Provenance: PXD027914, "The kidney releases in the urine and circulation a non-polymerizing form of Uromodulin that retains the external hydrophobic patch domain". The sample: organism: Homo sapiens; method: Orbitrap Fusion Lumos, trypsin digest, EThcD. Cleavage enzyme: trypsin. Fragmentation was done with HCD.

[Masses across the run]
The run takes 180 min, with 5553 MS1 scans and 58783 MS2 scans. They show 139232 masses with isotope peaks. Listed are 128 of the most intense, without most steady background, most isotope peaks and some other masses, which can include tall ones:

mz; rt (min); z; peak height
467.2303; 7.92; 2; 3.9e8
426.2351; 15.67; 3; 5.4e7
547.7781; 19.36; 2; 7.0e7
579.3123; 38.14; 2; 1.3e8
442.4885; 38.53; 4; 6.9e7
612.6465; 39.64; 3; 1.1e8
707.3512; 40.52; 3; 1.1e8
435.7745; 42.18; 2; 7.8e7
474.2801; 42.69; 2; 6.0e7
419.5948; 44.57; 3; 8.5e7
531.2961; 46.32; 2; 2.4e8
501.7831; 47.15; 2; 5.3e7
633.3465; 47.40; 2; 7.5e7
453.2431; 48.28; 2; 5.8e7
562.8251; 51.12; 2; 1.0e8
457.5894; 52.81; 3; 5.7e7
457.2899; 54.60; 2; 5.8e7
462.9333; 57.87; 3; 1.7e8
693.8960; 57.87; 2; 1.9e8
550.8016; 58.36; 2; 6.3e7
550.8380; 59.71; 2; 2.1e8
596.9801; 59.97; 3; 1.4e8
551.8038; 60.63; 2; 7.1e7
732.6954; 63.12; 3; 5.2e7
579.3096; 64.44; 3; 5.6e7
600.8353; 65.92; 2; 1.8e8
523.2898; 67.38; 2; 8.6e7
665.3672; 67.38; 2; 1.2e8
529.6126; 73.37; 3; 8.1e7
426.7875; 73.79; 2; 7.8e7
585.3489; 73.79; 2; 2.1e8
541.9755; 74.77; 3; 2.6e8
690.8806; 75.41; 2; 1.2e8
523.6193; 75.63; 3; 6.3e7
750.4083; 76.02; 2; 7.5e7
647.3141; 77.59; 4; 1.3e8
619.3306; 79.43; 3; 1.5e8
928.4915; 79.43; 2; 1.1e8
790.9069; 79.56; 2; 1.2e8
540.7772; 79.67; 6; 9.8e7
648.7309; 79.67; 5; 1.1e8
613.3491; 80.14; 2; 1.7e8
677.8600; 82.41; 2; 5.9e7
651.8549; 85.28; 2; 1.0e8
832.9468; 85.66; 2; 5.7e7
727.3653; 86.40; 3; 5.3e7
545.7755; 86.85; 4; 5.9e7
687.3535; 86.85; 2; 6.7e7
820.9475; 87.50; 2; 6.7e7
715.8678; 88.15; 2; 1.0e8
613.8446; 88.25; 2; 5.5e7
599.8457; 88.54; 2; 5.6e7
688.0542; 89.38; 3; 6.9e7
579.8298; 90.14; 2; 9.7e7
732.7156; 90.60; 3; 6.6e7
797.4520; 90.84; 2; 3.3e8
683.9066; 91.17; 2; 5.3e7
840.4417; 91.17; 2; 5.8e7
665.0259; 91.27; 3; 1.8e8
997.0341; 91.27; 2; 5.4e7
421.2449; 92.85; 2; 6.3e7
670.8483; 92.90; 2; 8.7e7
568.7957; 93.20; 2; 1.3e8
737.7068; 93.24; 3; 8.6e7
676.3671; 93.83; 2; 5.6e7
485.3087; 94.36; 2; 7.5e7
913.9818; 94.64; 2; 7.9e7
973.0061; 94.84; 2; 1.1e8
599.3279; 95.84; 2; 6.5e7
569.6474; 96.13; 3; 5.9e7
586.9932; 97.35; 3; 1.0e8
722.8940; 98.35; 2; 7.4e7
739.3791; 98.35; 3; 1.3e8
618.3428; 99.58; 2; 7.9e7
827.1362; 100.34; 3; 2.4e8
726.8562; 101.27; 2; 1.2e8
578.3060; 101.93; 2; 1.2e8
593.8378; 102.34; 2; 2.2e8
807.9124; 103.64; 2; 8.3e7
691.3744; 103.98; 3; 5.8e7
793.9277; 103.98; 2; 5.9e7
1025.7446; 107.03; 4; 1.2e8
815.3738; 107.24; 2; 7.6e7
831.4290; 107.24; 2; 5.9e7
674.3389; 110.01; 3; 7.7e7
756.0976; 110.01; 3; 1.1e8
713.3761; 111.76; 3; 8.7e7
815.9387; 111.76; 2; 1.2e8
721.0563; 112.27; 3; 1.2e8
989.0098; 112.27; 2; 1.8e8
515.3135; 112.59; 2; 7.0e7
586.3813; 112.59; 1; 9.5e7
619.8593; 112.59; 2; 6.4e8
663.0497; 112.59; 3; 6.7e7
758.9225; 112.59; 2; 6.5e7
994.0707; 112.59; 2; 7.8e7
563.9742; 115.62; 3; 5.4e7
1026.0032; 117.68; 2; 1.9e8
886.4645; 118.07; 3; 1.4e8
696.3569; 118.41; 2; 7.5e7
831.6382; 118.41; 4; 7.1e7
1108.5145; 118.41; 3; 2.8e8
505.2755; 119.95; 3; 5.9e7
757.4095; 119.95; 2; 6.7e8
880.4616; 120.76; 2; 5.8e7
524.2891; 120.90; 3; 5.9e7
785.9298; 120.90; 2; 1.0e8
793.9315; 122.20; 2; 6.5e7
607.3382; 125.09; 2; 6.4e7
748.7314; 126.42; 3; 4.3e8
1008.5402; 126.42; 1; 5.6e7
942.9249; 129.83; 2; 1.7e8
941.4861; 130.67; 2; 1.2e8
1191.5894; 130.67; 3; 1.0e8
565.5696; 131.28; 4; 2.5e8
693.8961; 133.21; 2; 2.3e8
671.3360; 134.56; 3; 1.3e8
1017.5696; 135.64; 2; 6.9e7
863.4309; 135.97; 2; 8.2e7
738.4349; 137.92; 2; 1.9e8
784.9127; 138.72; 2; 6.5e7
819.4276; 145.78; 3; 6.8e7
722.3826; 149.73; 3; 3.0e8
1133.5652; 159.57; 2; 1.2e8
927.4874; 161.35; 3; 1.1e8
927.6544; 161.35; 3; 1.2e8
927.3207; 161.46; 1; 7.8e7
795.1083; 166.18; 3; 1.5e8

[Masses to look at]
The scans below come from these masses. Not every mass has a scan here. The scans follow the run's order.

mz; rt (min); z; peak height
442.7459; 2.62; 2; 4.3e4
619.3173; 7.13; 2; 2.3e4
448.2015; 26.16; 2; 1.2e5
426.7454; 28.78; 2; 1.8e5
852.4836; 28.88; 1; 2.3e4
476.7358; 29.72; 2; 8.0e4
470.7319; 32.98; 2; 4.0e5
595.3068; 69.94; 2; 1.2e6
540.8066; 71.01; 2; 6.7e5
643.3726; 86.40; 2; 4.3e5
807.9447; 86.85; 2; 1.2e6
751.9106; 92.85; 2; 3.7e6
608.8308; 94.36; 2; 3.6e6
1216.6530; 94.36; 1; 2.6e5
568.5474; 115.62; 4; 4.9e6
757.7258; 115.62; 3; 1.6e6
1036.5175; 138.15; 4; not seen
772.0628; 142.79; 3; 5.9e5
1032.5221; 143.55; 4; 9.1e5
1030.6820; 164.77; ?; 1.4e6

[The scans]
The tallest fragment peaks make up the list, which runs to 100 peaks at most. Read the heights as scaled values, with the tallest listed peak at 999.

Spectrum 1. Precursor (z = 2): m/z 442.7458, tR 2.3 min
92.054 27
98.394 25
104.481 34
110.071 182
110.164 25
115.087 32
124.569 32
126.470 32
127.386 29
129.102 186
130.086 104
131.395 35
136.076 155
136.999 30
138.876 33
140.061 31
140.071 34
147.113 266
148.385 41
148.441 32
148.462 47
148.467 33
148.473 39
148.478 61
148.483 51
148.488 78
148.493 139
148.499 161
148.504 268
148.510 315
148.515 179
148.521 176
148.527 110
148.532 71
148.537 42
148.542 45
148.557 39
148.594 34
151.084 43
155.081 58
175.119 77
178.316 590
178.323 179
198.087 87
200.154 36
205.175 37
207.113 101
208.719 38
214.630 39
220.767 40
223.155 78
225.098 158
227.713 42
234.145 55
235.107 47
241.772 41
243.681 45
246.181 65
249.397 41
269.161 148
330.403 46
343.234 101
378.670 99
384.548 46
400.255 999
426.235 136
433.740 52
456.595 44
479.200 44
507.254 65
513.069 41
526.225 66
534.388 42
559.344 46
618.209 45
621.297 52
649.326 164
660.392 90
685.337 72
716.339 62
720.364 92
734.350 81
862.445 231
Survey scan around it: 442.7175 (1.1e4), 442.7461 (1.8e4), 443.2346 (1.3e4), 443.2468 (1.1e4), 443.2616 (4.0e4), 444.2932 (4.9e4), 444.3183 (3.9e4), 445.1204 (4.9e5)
Candidate: SHTAEIVK, medium
Explained peaks: y1 +K = 147.113; y2 +V = 246.181; y5 +AEI = 559.344; y6 +T = 660.392; b2 +SH = 225.098; b5 +TAE = 526.225; y1-H2O = 129.102; y1-NH3 = 130.086; b6-H2O = 621.297; b7-H2O = 720.364; precursor-H2O²⁺ = 433.740; imm. H = 110.071

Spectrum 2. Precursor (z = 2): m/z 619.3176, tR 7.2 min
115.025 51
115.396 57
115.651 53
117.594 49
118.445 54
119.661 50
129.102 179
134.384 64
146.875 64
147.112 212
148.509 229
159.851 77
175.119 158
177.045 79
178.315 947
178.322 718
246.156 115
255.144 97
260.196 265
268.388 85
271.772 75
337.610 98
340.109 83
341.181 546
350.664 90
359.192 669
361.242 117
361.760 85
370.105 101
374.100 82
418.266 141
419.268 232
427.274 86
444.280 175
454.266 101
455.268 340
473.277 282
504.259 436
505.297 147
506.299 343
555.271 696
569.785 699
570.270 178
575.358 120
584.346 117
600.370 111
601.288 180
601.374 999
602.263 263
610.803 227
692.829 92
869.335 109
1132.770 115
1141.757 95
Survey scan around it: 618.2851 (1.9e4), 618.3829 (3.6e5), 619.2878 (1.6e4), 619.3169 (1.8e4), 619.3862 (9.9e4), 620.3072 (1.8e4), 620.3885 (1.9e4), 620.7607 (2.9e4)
Candidate: unassigned

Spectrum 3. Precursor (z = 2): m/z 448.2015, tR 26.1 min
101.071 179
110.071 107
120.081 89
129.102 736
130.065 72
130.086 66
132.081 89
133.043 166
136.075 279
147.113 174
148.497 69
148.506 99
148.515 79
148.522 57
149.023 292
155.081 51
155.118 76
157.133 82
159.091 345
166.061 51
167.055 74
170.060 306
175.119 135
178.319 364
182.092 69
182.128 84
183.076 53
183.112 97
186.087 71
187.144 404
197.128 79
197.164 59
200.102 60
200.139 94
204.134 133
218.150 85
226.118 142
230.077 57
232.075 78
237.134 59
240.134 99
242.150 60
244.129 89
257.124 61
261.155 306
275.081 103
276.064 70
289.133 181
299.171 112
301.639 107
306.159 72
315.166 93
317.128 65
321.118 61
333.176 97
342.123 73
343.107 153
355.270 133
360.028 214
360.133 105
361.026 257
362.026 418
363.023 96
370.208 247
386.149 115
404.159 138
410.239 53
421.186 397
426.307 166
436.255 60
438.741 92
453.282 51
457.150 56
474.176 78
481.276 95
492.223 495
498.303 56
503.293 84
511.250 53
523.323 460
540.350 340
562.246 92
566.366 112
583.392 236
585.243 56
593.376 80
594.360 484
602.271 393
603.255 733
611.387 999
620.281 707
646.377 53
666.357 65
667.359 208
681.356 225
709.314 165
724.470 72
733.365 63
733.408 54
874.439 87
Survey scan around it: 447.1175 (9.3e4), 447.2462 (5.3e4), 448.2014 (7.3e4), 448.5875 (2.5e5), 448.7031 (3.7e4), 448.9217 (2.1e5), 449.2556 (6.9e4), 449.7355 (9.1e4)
Candidate: not identified
Seems to contain ions of: KLLANAIQAC[+57.0215]NK (3+, m/z 448.59): y1 = 147.113; y2 = 261.155; b3 = 355.270; y3 = 421.186; b4 = 426.307; y4 = 492.223; b5 = 540.350; b6 = 611.387; y5 = 620.281; b7 = 724.470; y6 = 733.365

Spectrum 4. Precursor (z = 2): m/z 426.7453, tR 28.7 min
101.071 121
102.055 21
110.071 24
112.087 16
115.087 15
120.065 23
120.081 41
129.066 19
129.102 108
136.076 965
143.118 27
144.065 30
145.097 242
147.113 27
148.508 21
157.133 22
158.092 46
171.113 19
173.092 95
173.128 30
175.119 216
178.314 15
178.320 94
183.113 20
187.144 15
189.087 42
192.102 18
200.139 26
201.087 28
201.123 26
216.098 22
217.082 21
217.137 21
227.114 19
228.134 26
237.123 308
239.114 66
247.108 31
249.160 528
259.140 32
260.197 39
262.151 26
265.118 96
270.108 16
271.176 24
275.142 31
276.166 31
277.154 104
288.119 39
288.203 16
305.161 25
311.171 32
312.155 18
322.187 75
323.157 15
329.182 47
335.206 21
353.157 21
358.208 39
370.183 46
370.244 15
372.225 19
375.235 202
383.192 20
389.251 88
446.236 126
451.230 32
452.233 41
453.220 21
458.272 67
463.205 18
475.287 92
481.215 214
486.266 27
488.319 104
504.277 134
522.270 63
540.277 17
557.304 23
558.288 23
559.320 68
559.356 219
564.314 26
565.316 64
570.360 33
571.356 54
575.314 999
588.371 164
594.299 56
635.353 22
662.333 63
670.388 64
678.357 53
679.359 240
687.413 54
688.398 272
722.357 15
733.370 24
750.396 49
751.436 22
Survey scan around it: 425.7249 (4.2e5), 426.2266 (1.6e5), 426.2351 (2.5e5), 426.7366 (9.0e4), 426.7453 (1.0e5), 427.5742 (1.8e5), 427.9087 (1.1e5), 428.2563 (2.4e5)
Candidate: TYISQLK, fairly high
Explained peaks: y1 +K = 147.113; y2 +L = 260.197; y4 +SQ = 475.287; y5 +I = 588.371; y6 +Y = 751.436; b2 +TY = 265.118; y1-H2O = 129.102; y3-H2O = 370.244; y5-H2O = 570.360; b2-H2O = 247.108; a2 = 237.123; int. ISQ-H2O = 311.171; int. ISQ = 329.182; imm. Q = 101.071; imm. Y = 136.076

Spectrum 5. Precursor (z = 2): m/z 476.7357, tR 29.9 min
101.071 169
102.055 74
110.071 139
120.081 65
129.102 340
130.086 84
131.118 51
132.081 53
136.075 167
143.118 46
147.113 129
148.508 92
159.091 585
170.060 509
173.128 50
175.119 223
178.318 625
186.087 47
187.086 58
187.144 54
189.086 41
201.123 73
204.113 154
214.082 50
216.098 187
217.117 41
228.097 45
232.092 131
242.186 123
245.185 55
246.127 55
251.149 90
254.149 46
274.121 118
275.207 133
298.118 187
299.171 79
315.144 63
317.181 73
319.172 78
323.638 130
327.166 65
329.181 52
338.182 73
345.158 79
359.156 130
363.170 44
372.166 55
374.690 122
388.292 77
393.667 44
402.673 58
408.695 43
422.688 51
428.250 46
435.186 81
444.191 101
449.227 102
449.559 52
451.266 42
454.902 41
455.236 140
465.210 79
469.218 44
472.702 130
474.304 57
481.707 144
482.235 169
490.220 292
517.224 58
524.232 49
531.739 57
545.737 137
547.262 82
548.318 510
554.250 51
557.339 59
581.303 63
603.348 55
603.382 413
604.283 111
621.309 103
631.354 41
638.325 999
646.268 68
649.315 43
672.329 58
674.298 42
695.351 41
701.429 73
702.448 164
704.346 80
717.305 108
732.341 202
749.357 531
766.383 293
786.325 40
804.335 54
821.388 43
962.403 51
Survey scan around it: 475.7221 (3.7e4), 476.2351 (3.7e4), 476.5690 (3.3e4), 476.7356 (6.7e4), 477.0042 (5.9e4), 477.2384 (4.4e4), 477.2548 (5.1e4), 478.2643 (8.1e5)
Candidate: WQGVYGSR, high
Explained peaks: y1 +R = 175.119; y3 +GS = 319.172; y4 +Y = 482.235; y5 +V = 581.303; y6 +G = 638.325; y7 +Q = 766.383; b2 +WQ = 315.144; b3 +G = 372.166; y4-NH3 = 465.210; y7-NH3 = 749.357; y7-H2O²⁺ = 374.690; b2-NH3 = 298.118; b6-NH3 = 674.298; imm. Q = 101.071; imm. Y = 136.075; imm. W = 159.091

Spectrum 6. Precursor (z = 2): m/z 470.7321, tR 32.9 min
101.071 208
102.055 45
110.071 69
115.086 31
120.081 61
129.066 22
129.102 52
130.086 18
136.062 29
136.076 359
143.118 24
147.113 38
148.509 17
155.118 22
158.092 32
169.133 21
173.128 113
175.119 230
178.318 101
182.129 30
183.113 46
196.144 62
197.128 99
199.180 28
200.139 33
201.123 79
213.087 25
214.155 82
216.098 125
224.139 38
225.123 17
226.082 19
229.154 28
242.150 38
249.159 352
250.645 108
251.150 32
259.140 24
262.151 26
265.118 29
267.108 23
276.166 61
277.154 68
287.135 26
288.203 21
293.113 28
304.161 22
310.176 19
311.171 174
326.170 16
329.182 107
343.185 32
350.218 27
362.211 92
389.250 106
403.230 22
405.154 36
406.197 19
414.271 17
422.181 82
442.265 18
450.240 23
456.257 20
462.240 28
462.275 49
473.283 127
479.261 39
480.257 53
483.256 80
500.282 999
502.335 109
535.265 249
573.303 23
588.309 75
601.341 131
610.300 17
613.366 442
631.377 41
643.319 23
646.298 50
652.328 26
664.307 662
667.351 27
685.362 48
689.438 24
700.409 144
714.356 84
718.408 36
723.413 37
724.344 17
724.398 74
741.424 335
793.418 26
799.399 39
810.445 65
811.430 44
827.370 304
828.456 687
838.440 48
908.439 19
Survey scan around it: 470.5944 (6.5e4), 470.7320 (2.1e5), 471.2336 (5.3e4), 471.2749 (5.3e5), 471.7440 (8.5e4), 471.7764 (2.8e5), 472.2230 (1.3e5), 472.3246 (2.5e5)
Candidate: LYELC[+57.0215]SR, high
Explained peaks: y1 +R = 175.119; y2 +S = 262.151; y3 +C[+57.0215] = 422.181; y4 +L = 535.265; y5 +E = 664.307; y6 +Y = 827.370; b2 +LY = 277.154; b3 +E = 406.197; y1-NH3 = 158.092; y3-NH3 = 405.154; y5-H2O = 646.298; a2 = 249.159; imm. E = 102.055; imm. Y = 136.076
Looks chimeric with: VLHEMNPDGQLR (3+, m/z 470.24): y2 = 288.203; b3 = 350.218; y4 = 473.283; b4 = 479.261; y5 = 588.309; b5 = 610.300; y6 = 685.362; b6 = 724.344; y7 = 799.399

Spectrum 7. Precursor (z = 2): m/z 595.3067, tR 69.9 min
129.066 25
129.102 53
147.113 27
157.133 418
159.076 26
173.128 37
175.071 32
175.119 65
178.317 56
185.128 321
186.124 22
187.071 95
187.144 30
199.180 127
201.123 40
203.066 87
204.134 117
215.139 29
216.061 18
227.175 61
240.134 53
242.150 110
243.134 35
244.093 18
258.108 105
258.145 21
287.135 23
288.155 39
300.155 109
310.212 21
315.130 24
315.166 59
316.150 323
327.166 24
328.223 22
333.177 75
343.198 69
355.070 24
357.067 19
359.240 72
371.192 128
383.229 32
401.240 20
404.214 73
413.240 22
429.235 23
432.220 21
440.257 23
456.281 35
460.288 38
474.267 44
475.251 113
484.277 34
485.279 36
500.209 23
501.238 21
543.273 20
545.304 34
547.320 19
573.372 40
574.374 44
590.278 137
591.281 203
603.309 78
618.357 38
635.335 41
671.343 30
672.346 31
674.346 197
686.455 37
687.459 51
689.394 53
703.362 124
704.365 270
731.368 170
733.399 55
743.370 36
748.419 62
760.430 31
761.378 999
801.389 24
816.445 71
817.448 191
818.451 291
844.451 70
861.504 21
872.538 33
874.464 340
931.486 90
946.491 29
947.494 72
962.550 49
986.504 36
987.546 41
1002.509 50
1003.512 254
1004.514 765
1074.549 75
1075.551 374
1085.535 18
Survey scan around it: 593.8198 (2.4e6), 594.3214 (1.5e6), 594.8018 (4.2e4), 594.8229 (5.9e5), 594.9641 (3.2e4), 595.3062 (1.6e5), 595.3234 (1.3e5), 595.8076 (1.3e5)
Candidate: SDLISAEDLAR, high
Explained peaks: y1 +R = 175.119; y3 +LA = 359.240; y4 +D = 474.267; y5 +E = 603.309; y6 +A = 674.346; y7 +S = 761.378; y8 +I = 874.464; y9 +L = 987.546; b2 +SD = 203.066; b3 +L = 316.150; b4 +I = 429.235; y7-H2O = 743.370; y10-NH3²⁺ = 543.273; a2 = 175.071; a3 = 288.155; a4 = 401.240; int. DLA = 300.155
Looks chimeric with: LAGELLDAAEGK (2+, m/z 593.82): y1 = 147.113; b2 = 185.128; y2 = 204.134; b3 = 242.150; y3 = 333.177; b4 = 371.192; y4 = 404.214; y5 = 475.251; b5 = 484.277; y6 = 590.278; y7 = 703.362; y8 = 816.445; y10 = 1002.509

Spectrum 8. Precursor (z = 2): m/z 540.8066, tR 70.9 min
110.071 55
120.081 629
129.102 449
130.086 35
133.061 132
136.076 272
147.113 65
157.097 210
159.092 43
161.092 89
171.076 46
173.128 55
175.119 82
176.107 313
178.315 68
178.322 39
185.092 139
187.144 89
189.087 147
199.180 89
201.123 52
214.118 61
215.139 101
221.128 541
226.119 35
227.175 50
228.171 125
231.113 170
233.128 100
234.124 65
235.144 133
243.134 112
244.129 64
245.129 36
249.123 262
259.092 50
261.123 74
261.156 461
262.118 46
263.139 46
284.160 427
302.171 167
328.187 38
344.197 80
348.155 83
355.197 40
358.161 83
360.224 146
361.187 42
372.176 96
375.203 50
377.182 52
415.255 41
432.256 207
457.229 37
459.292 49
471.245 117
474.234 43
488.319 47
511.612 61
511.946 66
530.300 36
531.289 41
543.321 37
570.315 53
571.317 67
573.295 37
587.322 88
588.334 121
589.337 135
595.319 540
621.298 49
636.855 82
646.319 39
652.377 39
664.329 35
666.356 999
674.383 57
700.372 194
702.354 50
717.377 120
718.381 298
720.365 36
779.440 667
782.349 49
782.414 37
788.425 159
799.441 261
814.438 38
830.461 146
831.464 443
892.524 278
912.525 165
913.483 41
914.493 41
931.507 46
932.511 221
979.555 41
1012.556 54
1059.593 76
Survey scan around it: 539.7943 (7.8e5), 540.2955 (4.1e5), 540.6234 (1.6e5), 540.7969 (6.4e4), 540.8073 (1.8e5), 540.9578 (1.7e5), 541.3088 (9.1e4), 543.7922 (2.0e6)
Candidate: TSLLAYGSLR, high
Explained peaks: y1 +R = 175.119; y4 +GSL = 432.256; y5 +Y = 595.319; y6 +A = 666.356; y7 +L = 779.440; y8 +L = 892.524; y9 +S = 979.555; b2 +TS = 189.087; b3 +L = 302.171; b4 +L = 415.255; b2-H2O = 171.076; b3-H2O = 284.160; a2 = 161.092; imm. Y = 136.076
Looks chimeric with: FTLEEVVKN (2+, m/z 539.79): y1 = 133.061; b2 = 249.123; y2 = 261.156; y3 = 360.224; y4 = 459.292; y5 = 588.334; y6 = 717.377; y7 = 830.461; y8 = 931.507

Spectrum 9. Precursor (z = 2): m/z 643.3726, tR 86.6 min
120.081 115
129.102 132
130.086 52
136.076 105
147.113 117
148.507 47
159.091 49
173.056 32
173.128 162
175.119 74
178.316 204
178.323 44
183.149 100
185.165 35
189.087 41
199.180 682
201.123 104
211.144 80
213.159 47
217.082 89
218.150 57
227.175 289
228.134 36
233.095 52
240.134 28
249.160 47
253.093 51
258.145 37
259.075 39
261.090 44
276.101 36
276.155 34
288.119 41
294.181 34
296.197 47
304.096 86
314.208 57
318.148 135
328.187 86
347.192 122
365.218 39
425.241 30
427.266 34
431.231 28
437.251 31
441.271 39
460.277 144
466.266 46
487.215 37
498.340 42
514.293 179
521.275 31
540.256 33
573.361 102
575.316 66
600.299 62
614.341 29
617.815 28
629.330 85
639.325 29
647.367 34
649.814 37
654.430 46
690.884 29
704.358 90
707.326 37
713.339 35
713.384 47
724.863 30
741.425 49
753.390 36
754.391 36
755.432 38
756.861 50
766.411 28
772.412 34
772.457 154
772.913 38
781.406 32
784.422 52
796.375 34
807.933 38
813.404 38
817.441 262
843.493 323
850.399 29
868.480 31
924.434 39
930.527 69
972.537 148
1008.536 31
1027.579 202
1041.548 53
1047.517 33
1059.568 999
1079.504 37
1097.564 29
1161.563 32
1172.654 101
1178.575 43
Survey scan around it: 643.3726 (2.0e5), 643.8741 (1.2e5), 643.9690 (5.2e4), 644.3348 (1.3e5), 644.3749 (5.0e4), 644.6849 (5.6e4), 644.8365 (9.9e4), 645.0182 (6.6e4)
Candidate: LLSEAQALLAEK, high
Explained peaks: y1 +K = 147.113; y2 +E = 276.155; y3 +A = 347.192; y4 +L = 460.277; y5 +L = 573.361; y7 +QA = 772.457; y8 +A = 843.493; y9 +E = 972.537; y10 +S = 1059.568; y11 +L = 1172.654; b2 +LL = 227.175; b3 +S = 314.208; b5 +EA = 514.293; b7 +QA = 713.384; y1-H2O = 129.102; y1-NH3 = 130.086; y2-H2O = 258.145; y7-NH3 = 755.432; y10-H2O = 1041.548; b3-H2O = 296.197; b4-H2O = 425.241; a2 = 199.180; int. LS-CO = 173.128; int. SE-CO = 189.087; int. LS = 201.123; int. SE = 217.082; int. SEA = 288.119
Looks chimeric with: MEPILELESAR (2+, m/z 644.34): y1 = 175.119; b2 = 261.090; y5 = 575.316; y6 = 704.358; y7 = 817.441; y8 = 930.527; y9 = 1027.579

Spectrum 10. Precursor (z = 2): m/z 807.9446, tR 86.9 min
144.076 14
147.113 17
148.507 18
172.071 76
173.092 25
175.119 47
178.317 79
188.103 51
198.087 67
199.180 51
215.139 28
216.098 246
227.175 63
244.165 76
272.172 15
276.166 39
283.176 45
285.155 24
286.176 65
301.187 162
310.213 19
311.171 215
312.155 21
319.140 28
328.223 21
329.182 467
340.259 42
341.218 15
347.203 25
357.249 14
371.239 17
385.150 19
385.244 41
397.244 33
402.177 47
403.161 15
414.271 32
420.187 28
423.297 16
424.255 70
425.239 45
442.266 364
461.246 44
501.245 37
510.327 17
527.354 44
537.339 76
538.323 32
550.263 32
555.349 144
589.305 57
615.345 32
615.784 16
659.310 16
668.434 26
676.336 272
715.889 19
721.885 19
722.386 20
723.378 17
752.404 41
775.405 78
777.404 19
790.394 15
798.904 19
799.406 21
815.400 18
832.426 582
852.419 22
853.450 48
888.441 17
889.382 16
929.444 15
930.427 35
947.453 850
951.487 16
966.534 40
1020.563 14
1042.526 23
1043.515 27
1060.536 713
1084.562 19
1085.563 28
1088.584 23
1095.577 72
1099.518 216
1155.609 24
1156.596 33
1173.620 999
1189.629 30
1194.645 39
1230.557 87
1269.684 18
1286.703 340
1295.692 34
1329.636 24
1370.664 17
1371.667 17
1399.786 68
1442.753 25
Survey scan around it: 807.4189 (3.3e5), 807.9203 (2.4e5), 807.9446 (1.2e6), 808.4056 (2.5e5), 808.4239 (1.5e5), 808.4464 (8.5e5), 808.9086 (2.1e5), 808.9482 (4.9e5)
Candidate: NTLILIDGVSQNATR, high
Explained peaks: y1 +R = 175.119; y2 +T = 276.166; y3 +A = 347.203; y4 +N = 461.246; y5 +Q = 589.305; y6 +S = 676.336; y7 +V = 775.405; y8 +G = 832.426; y9 +D = 947.453; y10 +I = 1060.536; y11 +L = 1173.620; y12 +I = 1286.703; y13 +L = 1399.786; b2 +NT = 216.098; b3 +L = 329.182; b4 +I = 442.266; b5 +L = 555.349; b6 +I = 668.434; y6-NH3 = 659.310; y8-NH3 = 815.400; y9-H2O = 929.444; y9-NH3 = 930.427; y10-H2O = 1042.526; y10-NH3 = 1043.515; y11-H2O = 1155.609; y11-NH3 = 1156.596; y12-NH3 = 1269.684; b2-H2O = 198.087; b3-H2O = 311.171; b3-NH3 = 312.155; b4-H2O = 424.255; b4-NH3 = 425.239; b5-H2O = 537.339; b5-NH3 = 538.323; a2 = 188.103; a3 = 301.187; a4 = 414.271; a5 = 527.354; int. LI-CO = 199.180; int. TL = 215.139; int. LI = 227.175; int. TLI-H2O = 310.213; int. TLI = 328.223; int. LIL = 340.259
Looks chimeric with: TALVMPIC[+57.0215]NEDVPR (2+, m/z 807.90): b2 = 173.092; y2 = 272.172; b3 = 286.176; y3 = 371.239; b4 = 385.244; y7 = 889.382; y9 = 1099.518; y10 = 1230.557; y11 = 1329.636

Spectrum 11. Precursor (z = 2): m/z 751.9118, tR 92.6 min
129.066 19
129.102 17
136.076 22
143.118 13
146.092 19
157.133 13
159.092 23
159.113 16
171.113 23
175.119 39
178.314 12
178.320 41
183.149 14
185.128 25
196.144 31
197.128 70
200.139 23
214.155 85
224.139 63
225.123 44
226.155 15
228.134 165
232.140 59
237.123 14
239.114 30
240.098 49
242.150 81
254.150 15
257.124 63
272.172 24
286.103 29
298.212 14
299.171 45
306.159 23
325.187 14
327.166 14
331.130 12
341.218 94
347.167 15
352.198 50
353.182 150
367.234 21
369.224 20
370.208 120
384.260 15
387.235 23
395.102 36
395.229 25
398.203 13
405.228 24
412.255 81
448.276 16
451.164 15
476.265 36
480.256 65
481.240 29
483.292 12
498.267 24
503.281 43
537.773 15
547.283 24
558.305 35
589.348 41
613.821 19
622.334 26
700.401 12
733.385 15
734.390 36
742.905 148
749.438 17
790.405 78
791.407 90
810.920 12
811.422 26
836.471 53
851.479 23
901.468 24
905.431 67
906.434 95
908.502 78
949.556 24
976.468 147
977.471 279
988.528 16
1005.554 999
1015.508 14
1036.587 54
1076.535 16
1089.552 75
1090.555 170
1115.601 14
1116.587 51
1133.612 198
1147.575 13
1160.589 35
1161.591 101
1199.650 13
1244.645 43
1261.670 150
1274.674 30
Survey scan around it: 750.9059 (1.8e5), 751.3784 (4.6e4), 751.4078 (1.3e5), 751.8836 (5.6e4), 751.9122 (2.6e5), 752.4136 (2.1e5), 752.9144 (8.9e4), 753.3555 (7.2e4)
Candidate: QLQQPGVYLAVMR, high
Explained peaks: y1 +R = 175.119; y2 +M = 306.159; y3 +V = 405.228; y4 +A = 476.265; y5 +L = 589.348; y7 +VY = 851.479; y8 +G = 908.502; y9 +P = 1005.554; y9²⁺ = 503.281; y10 +Q = 1133.612; y11 +Q = 1261.670; b2 +QL = 242.150; b3 +Q = 370.208; b4 +Q = 498.267; y9-NH3 = 988.528; y10-NH3 = 1116.587; y11-NH3 = 1244.645; b2-H2O = 224.139; b2-NH3 = 225.123; b3-H2O = 352.198; b3-NH3 = 353.182; b4-H2O = 480.256; b4-NH3 = 481.240; b7-NH3 = 734.390; a2 = 214.155; precursor-H2O²⁺ = 742.905; int. AV-CO = 143.118; int. LA-CO = 157.133; int. AV = 171.113; int. LA = 185.128; int. PGV = 254.150; int. QQ = 257.124; imm. Y = 136.076
Looks chimeric with: LNLAIADGSVTVDGR (2+, m/z 750.91): b2 = 228.134; y2 = 232.140; b3 = 341.218; y3 = 347.167; b4 = 412.255; y5 = 547.283; y7 = 733.385; y8 = 790.405; y9 = 905.431; y10 = 976.468; y11 = 1089.552; y12 = 1160.589

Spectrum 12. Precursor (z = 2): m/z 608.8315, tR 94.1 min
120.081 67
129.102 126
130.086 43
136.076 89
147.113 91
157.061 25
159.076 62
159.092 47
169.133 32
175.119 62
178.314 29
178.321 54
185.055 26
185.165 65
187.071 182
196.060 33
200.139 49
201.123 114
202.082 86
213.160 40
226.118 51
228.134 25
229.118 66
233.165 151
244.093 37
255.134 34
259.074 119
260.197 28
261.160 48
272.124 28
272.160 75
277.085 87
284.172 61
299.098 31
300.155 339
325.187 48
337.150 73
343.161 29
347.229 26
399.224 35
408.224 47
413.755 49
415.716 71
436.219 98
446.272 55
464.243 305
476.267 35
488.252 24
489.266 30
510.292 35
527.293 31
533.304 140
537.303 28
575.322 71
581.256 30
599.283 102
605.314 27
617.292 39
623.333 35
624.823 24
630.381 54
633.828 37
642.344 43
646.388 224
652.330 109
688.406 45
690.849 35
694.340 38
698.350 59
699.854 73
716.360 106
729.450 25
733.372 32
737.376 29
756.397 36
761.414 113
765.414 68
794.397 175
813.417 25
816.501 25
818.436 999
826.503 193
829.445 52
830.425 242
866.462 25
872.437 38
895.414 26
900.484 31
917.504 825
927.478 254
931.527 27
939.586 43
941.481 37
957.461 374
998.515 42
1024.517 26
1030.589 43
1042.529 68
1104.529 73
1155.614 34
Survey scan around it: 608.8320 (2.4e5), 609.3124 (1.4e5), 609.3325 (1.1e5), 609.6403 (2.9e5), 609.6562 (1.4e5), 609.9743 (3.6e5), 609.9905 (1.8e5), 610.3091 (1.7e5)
Candidate: DAIVGDLSGLTR, high
Explained peaks: y1 +R = 175.119; y4 +GLT = 446.272; y5 +S = 533.304; y6 +L = 646.388; y7 +D = 761.414; y8 +G = 818.436; y9 +V = 917.504; y10 +I = 1030.589; b2 +DA = 187.071; b3 +I = 300.155; b4 +V = 399.224; y9-NH3 = 900.484; a2 = 159.076; a3 = 272.160; int. VGD = 272.124

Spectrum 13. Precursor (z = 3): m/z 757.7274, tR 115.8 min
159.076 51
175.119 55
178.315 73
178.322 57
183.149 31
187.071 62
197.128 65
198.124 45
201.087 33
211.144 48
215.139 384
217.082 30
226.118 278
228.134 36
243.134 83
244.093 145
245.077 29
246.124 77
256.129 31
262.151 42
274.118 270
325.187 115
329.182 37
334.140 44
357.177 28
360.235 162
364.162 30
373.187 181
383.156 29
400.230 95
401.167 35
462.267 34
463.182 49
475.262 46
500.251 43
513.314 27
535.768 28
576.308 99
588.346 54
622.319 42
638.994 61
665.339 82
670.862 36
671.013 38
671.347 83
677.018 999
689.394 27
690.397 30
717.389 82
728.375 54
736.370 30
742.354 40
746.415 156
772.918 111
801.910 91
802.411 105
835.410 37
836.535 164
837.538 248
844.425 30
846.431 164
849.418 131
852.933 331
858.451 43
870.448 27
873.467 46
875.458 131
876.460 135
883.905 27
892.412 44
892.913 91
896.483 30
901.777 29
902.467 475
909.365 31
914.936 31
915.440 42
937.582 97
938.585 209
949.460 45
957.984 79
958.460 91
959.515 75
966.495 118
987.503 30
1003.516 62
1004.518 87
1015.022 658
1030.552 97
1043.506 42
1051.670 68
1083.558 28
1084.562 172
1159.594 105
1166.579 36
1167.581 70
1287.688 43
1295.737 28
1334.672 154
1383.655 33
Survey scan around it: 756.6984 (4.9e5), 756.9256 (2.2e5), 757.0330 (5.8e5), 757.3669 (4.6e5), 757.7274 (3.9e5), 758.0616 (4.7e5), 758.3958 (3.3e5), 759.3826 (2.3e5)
Candidate: EIPQVC[+57.0215]GSLKEALEELDKGR, high
Explained peaks: y1 +R = 175.119; y3 +KG = 360.235; y4 +D = 475.262; y5 +L = 588.346; y6 +E = 717.389; y7 +E = 846.431; y8 +L = 959.515; y9 +A = 1030.552; y10 +E = 1159.594; y11 +K = 1287.688; y14²⁺ +GSL = 772.918; y15²⁺ +C[+57.0215] = 852.933; y16²⁺ +V = 902.467; y17²⁺ +Q = 966.495; y18²⁺ +P = 1015.022; y18³⁺ = 677.018; b2 +EI = 243.134; y15-NH3²⁺ = 844.425; y17-NH3²⁺ = 957.984; a2 = 215.139; int. PQV = 325.187; int. KEA = 329.182
Looks chimeric with: SWVLPSSESEYQEGINSLSR (3+, m/z 756.70): y2 = 262.151; b2 = 274.118; b3 = 373.187; y4 = 462.267; y5 = 576.308; y6 = 689.394; y7 = 746.415; y8 = 875.458; y9 = 1003.516; y10 = 1166.579

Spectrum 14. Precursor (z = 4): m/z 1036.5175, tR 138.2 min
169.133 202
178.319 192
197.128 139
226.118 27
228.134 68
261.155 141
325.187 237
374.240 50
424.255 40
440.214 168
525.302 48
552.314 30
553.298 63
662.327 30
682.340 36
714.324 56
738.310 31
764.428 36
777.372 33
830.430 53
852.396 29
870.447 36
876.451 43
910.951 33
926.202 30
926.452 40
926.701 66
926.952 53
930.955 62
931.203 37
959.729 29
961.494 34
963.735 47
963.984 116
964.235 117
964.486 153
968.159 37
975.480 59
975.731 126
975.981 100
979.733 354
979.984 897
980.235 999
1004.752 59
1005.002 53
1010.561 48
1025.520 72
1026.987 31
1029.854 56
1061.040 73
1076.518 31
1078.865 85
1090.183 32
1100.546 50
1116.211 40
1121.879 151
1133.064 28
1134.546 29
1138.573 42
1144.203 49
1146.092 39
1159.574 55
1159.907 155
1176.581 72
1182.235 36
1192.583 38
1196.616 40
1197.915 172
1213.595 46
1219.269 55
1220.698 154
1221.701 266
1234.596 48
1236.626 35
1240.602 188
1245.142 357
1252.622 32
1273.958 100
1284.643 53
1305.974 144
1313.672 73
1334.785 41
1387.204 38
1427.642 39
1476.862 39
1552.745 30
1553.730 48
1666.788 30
Candidate: AGVPVQDIEM[+15.9949]WQFHPTGIAGAGVLVTEGC[+57.0215]RGEGGYLINK, high
Explained peaks: y2 +NK = 261.155; y3 +I = 374.240; y7 = 764.428; y12²⁺ = 662.327; y14 +TE = 1553.730; y14²⁺ = 777.372; y18²⁺ = 961.494; y20²⁺ +GA = 1025.520; y21²⁺ +A = 1061.040; y23²⁺ +GI = 1146.092; y24²⁺ +T = 1196.616; y25²⁺ +P = 1245.142; y25³⁺ = 830.430; y26²⁺ +H = 1313.672; y27²⁺ +F = 1387.204; y29³⁺ +WQ = 1029.854; y30³⁺ +M[+15.9949] = 1078.865; y31³⁺ +E = 1121.879; y32³⁺ +I = 1159.574; y33³⁺ +D = 1197.915; y34³⁺ +Q = 1240.602; y36³⁺ +PV = 1305.974; y36⁴⁺ = 979.733; b3 +AGV = 228.134; b4 +P = 325.187; b5 +V = 424.255; b6 +Q = 552.314; y8-NH3 = 876.451; y25-NH3²⁺ = 1236.626; int. PVQD = 440.214; int. PVQDI = 553.298; int. PVQDIE = 682.340; y36⁴⁺+i = 979.984; y36⁴⁺+2i = 980.235; y32³⁺+i = 1159.907

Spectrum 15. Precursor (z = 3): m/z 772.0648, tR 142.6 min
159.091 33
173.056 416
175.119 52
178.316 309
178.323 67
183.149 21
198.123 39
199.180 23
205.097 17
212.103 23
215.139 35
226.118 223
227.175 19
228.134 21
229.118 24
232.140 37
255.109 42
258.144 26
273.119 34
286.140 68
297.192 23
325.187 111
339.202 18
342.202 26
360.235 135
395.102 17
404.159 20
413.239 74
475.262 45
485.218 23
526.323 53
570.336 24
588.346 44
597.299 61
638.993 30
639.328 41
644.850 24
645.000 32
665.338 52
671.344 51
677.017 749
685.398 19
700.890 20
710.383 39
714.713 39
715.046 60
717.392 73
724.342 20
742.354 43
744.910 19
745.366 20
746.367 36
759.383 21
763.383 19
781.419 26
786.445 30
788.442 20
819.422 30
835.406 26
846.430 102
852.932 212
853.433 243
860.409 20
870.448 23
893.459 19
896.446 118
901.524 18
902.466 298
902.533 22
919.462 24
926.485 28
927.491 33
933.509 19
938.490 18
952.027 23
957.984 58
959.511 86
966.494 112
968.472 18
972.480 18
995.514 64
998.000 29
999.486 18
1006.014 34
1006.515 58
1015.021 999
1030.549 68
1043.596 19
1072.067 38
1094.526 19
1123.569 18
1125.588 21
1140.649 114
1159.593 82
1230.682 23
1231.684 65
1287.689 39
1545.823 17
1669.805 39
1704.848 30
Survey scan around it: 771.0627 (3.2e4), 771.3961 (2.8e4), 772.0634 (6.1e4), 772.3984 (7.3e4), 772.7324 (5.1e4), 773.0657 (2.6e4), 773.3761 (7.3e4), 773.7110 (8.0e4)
Relative to scan 13, the neutral mass is about 43.01 Da heavier. Shared peaks include scan 13's y9, y10, y11, y15²⁺, y16²⁺, y17²⁺, y18²⁺ and y18³⁺. Shifted by that mass: scan 13's b2 to 286.140.
Candidate: [+43.0058]-EIPQVC[+57.0215]GSLKEALEELDKGR, fairly high
Explained peaks: y1 +R = 175.119; y2 +G = 232.140; y3 +K = 360.235; y4 +D = 475.262; y5 +L = 588.346; y6 +E = 717.392; y7 +E = 846.430; y8 +L = 959.511; y9 +A = 1030.549; y10 +E = 1159.593; y11 +K = 1287.689; y12²⁺ +L = 700.890; y15 +C[+57.0215]GS = 1704.848; y15²⁺ = 852.932; y16²⁺ +V = 902.466; y17²⁺ +Q = 966.494; y18²⁺ +P = 1015.021; y18³⁺ = 677.017; y19³⁺ +I = 714.713; b1 +[+43.0058]-E = 173.056; b2 +I = 286.140; y5-H2O = 570.336; y16-H2O²⁺ = 893.459; y17-NH3²⁺ = 957.984; y18-H2O²⁺ = 1006.014; y18-NH3²⁺ = 1006.515; a2 = 258.144; int. PQ-CO = 198.123; int. PQ = 226.118; int. QV = 228.134; int. LD = 229.118; int. PQV = 325.187; int. IPQ = 339.202; int. VC[+57.0215]GS = 404.159; int. PQVC[+57.0215] = 485.218; y19³⁺+i = 715.046; y15²⁺+i = 853.433

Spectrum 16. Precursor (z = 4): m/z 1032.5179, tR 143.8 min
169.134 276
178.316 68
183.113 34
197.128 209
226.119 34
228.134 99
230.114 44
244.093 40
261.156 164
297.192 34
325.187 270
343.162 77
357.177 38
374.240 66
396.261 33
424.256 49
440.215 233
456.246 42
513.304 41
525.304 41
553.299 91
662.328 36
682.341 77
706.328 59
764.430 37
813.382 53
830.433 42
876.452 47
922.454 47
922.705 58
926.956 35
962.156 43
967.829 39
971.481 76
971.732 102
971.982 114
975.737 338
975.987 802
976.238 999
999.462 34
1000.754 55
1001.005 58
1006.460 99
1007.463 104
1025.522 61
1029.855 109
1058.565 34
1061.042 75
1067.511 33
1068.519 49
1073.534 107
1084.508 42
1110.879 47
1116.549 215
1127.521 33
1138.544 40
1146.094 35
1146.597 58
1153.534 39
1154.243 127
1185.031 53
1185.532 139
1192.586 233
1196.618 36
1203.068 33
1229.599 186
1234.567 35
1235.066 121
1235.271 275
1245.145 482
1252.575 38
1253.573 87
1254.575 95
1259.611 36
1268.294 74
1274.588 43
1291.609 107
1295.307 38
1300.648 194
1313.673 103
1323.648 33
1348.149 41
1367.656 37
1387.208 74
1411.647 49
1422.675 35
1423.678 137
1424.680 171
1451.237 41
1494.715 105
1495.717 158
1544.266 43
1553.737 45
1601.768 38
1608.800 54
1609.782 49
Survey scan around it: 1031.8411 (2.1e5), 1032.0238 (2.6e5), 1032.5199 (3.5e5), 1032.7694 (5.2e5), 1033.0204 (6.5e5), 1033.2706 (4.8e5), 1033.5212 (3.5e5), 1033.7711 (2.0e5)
Relative to scan 14, this peptide measures about 16.00 Da lighter. Recurring here: scan 14's y21²⁺, y23²⁺, y24²⁺, y25²⁺, y25³⁺, y26²⁺, y27²⁺ and y29³⁺. Shifted by that mass, divided by the ion's charge: scan 14's y30³⁺ to 1073.534, y31³⁺ to 1116.549, y32³⁺ to 1154.243, y33³⁺ to 1192.586, y34³⁺ to 1235.271.
Candidate: AGVPVQDIEMWQFHPTGIAGAGVLVTEGC[+57.0215]RGEGGYLINK, high
Explained peaks: y2 +NK = 261.156; y3 +I = 374.240; y7 = 764.430; y12 = 1323.648; y12²⁺ = 662.328; y14 +TE = 1553.737; y20²⁺ = 1025.522; y21²⁺ +A = 1061.042; y23²⁺ +GI = 1146.094; y24²⁺ +T = 1196.618; y25²⁺ +P = 1245.145; y25³⁺ = 830.433; y26²⁺ +H = 1313.673; y27²⁺ +F = 1387.208; y28²⁺ +Q = 1451.237; y28³⁺ = 967.829; y29²⁺ +W = 1544.266; y29³⁺ = 1029.855; y30³⁺ +M = 1073.534; y31³⁺ +E = 1116.549; y32³⁺ +I = 1154.243; y33³⁺ +D = 1192.586; y34³⁺ +Q = 1235.271; y35³⁺ +V = 1268.294; y36³⁺ +P = 1300.648; y36⁴⁺ = 975.737; b3 +AGV = 228.134; b4 +P = 325.187; b5 +V = 424.256; y8-NH3 = 876.452; b31-H2O²⁺ = 1608.800; a4 = 297.192; a5 = 396.261; int. GEG = 244.093; int. VQD = 343.162; int. QDI = 357.177; int. PVQD = 440.215; int. VQDI = 456.246; int. PVQDI = 553.299; int. PVQDIE = 682.341; y36⁴⁺+i = 975.987; y36⁴⁺+2i = 976.238; y23²⁺+i = 1146.597

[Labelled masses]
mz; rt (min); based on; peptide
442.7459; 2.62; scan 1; SHTAEIVK (uncertain)
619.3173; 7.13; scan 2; unassigned
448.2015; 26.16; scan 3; unassigned
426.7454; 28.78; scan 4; TYISQLK
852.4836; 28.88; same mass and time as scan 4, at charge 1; TYISQLK
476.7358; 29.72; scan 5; WQGVYGSR
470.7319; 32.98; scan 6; LYELC[+57.0215]SR
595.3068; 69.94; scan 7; SDLISAEDLAR
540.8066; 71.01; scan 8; TSLLAYGSLR
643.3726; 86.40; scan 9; LLSEAQALLAEK
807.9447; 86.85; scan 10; NTLILIDGVSQNATR
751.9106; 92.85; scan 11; QLQQPGVYLAVMR
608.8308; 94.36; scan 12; DAIVGDLSGLTR
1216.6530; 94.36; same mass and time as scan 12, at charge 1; DAIVGDLSGLTR
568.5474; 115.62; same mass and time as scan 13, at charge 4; EIPQVC[+57.0215]GSLKEALEELDKGR
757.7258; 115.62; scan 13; EIPQVC[+57.0215]GSLKEALEELDKGR
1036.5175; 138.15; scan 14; AGVPVQDIEM[+15.9949]WQFHPTGIAGAGVLVTEGC[+57.0215]RGEGGYLINK
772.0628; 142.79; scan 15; [+43.0058]-EIPQVC[+57.0215]GSLKEALEELDKGR
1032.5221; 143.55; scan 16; AGVPVQDIEMWQFHPTGIAGAGVLVTEGC[+57.0215]RGEGGYLINK
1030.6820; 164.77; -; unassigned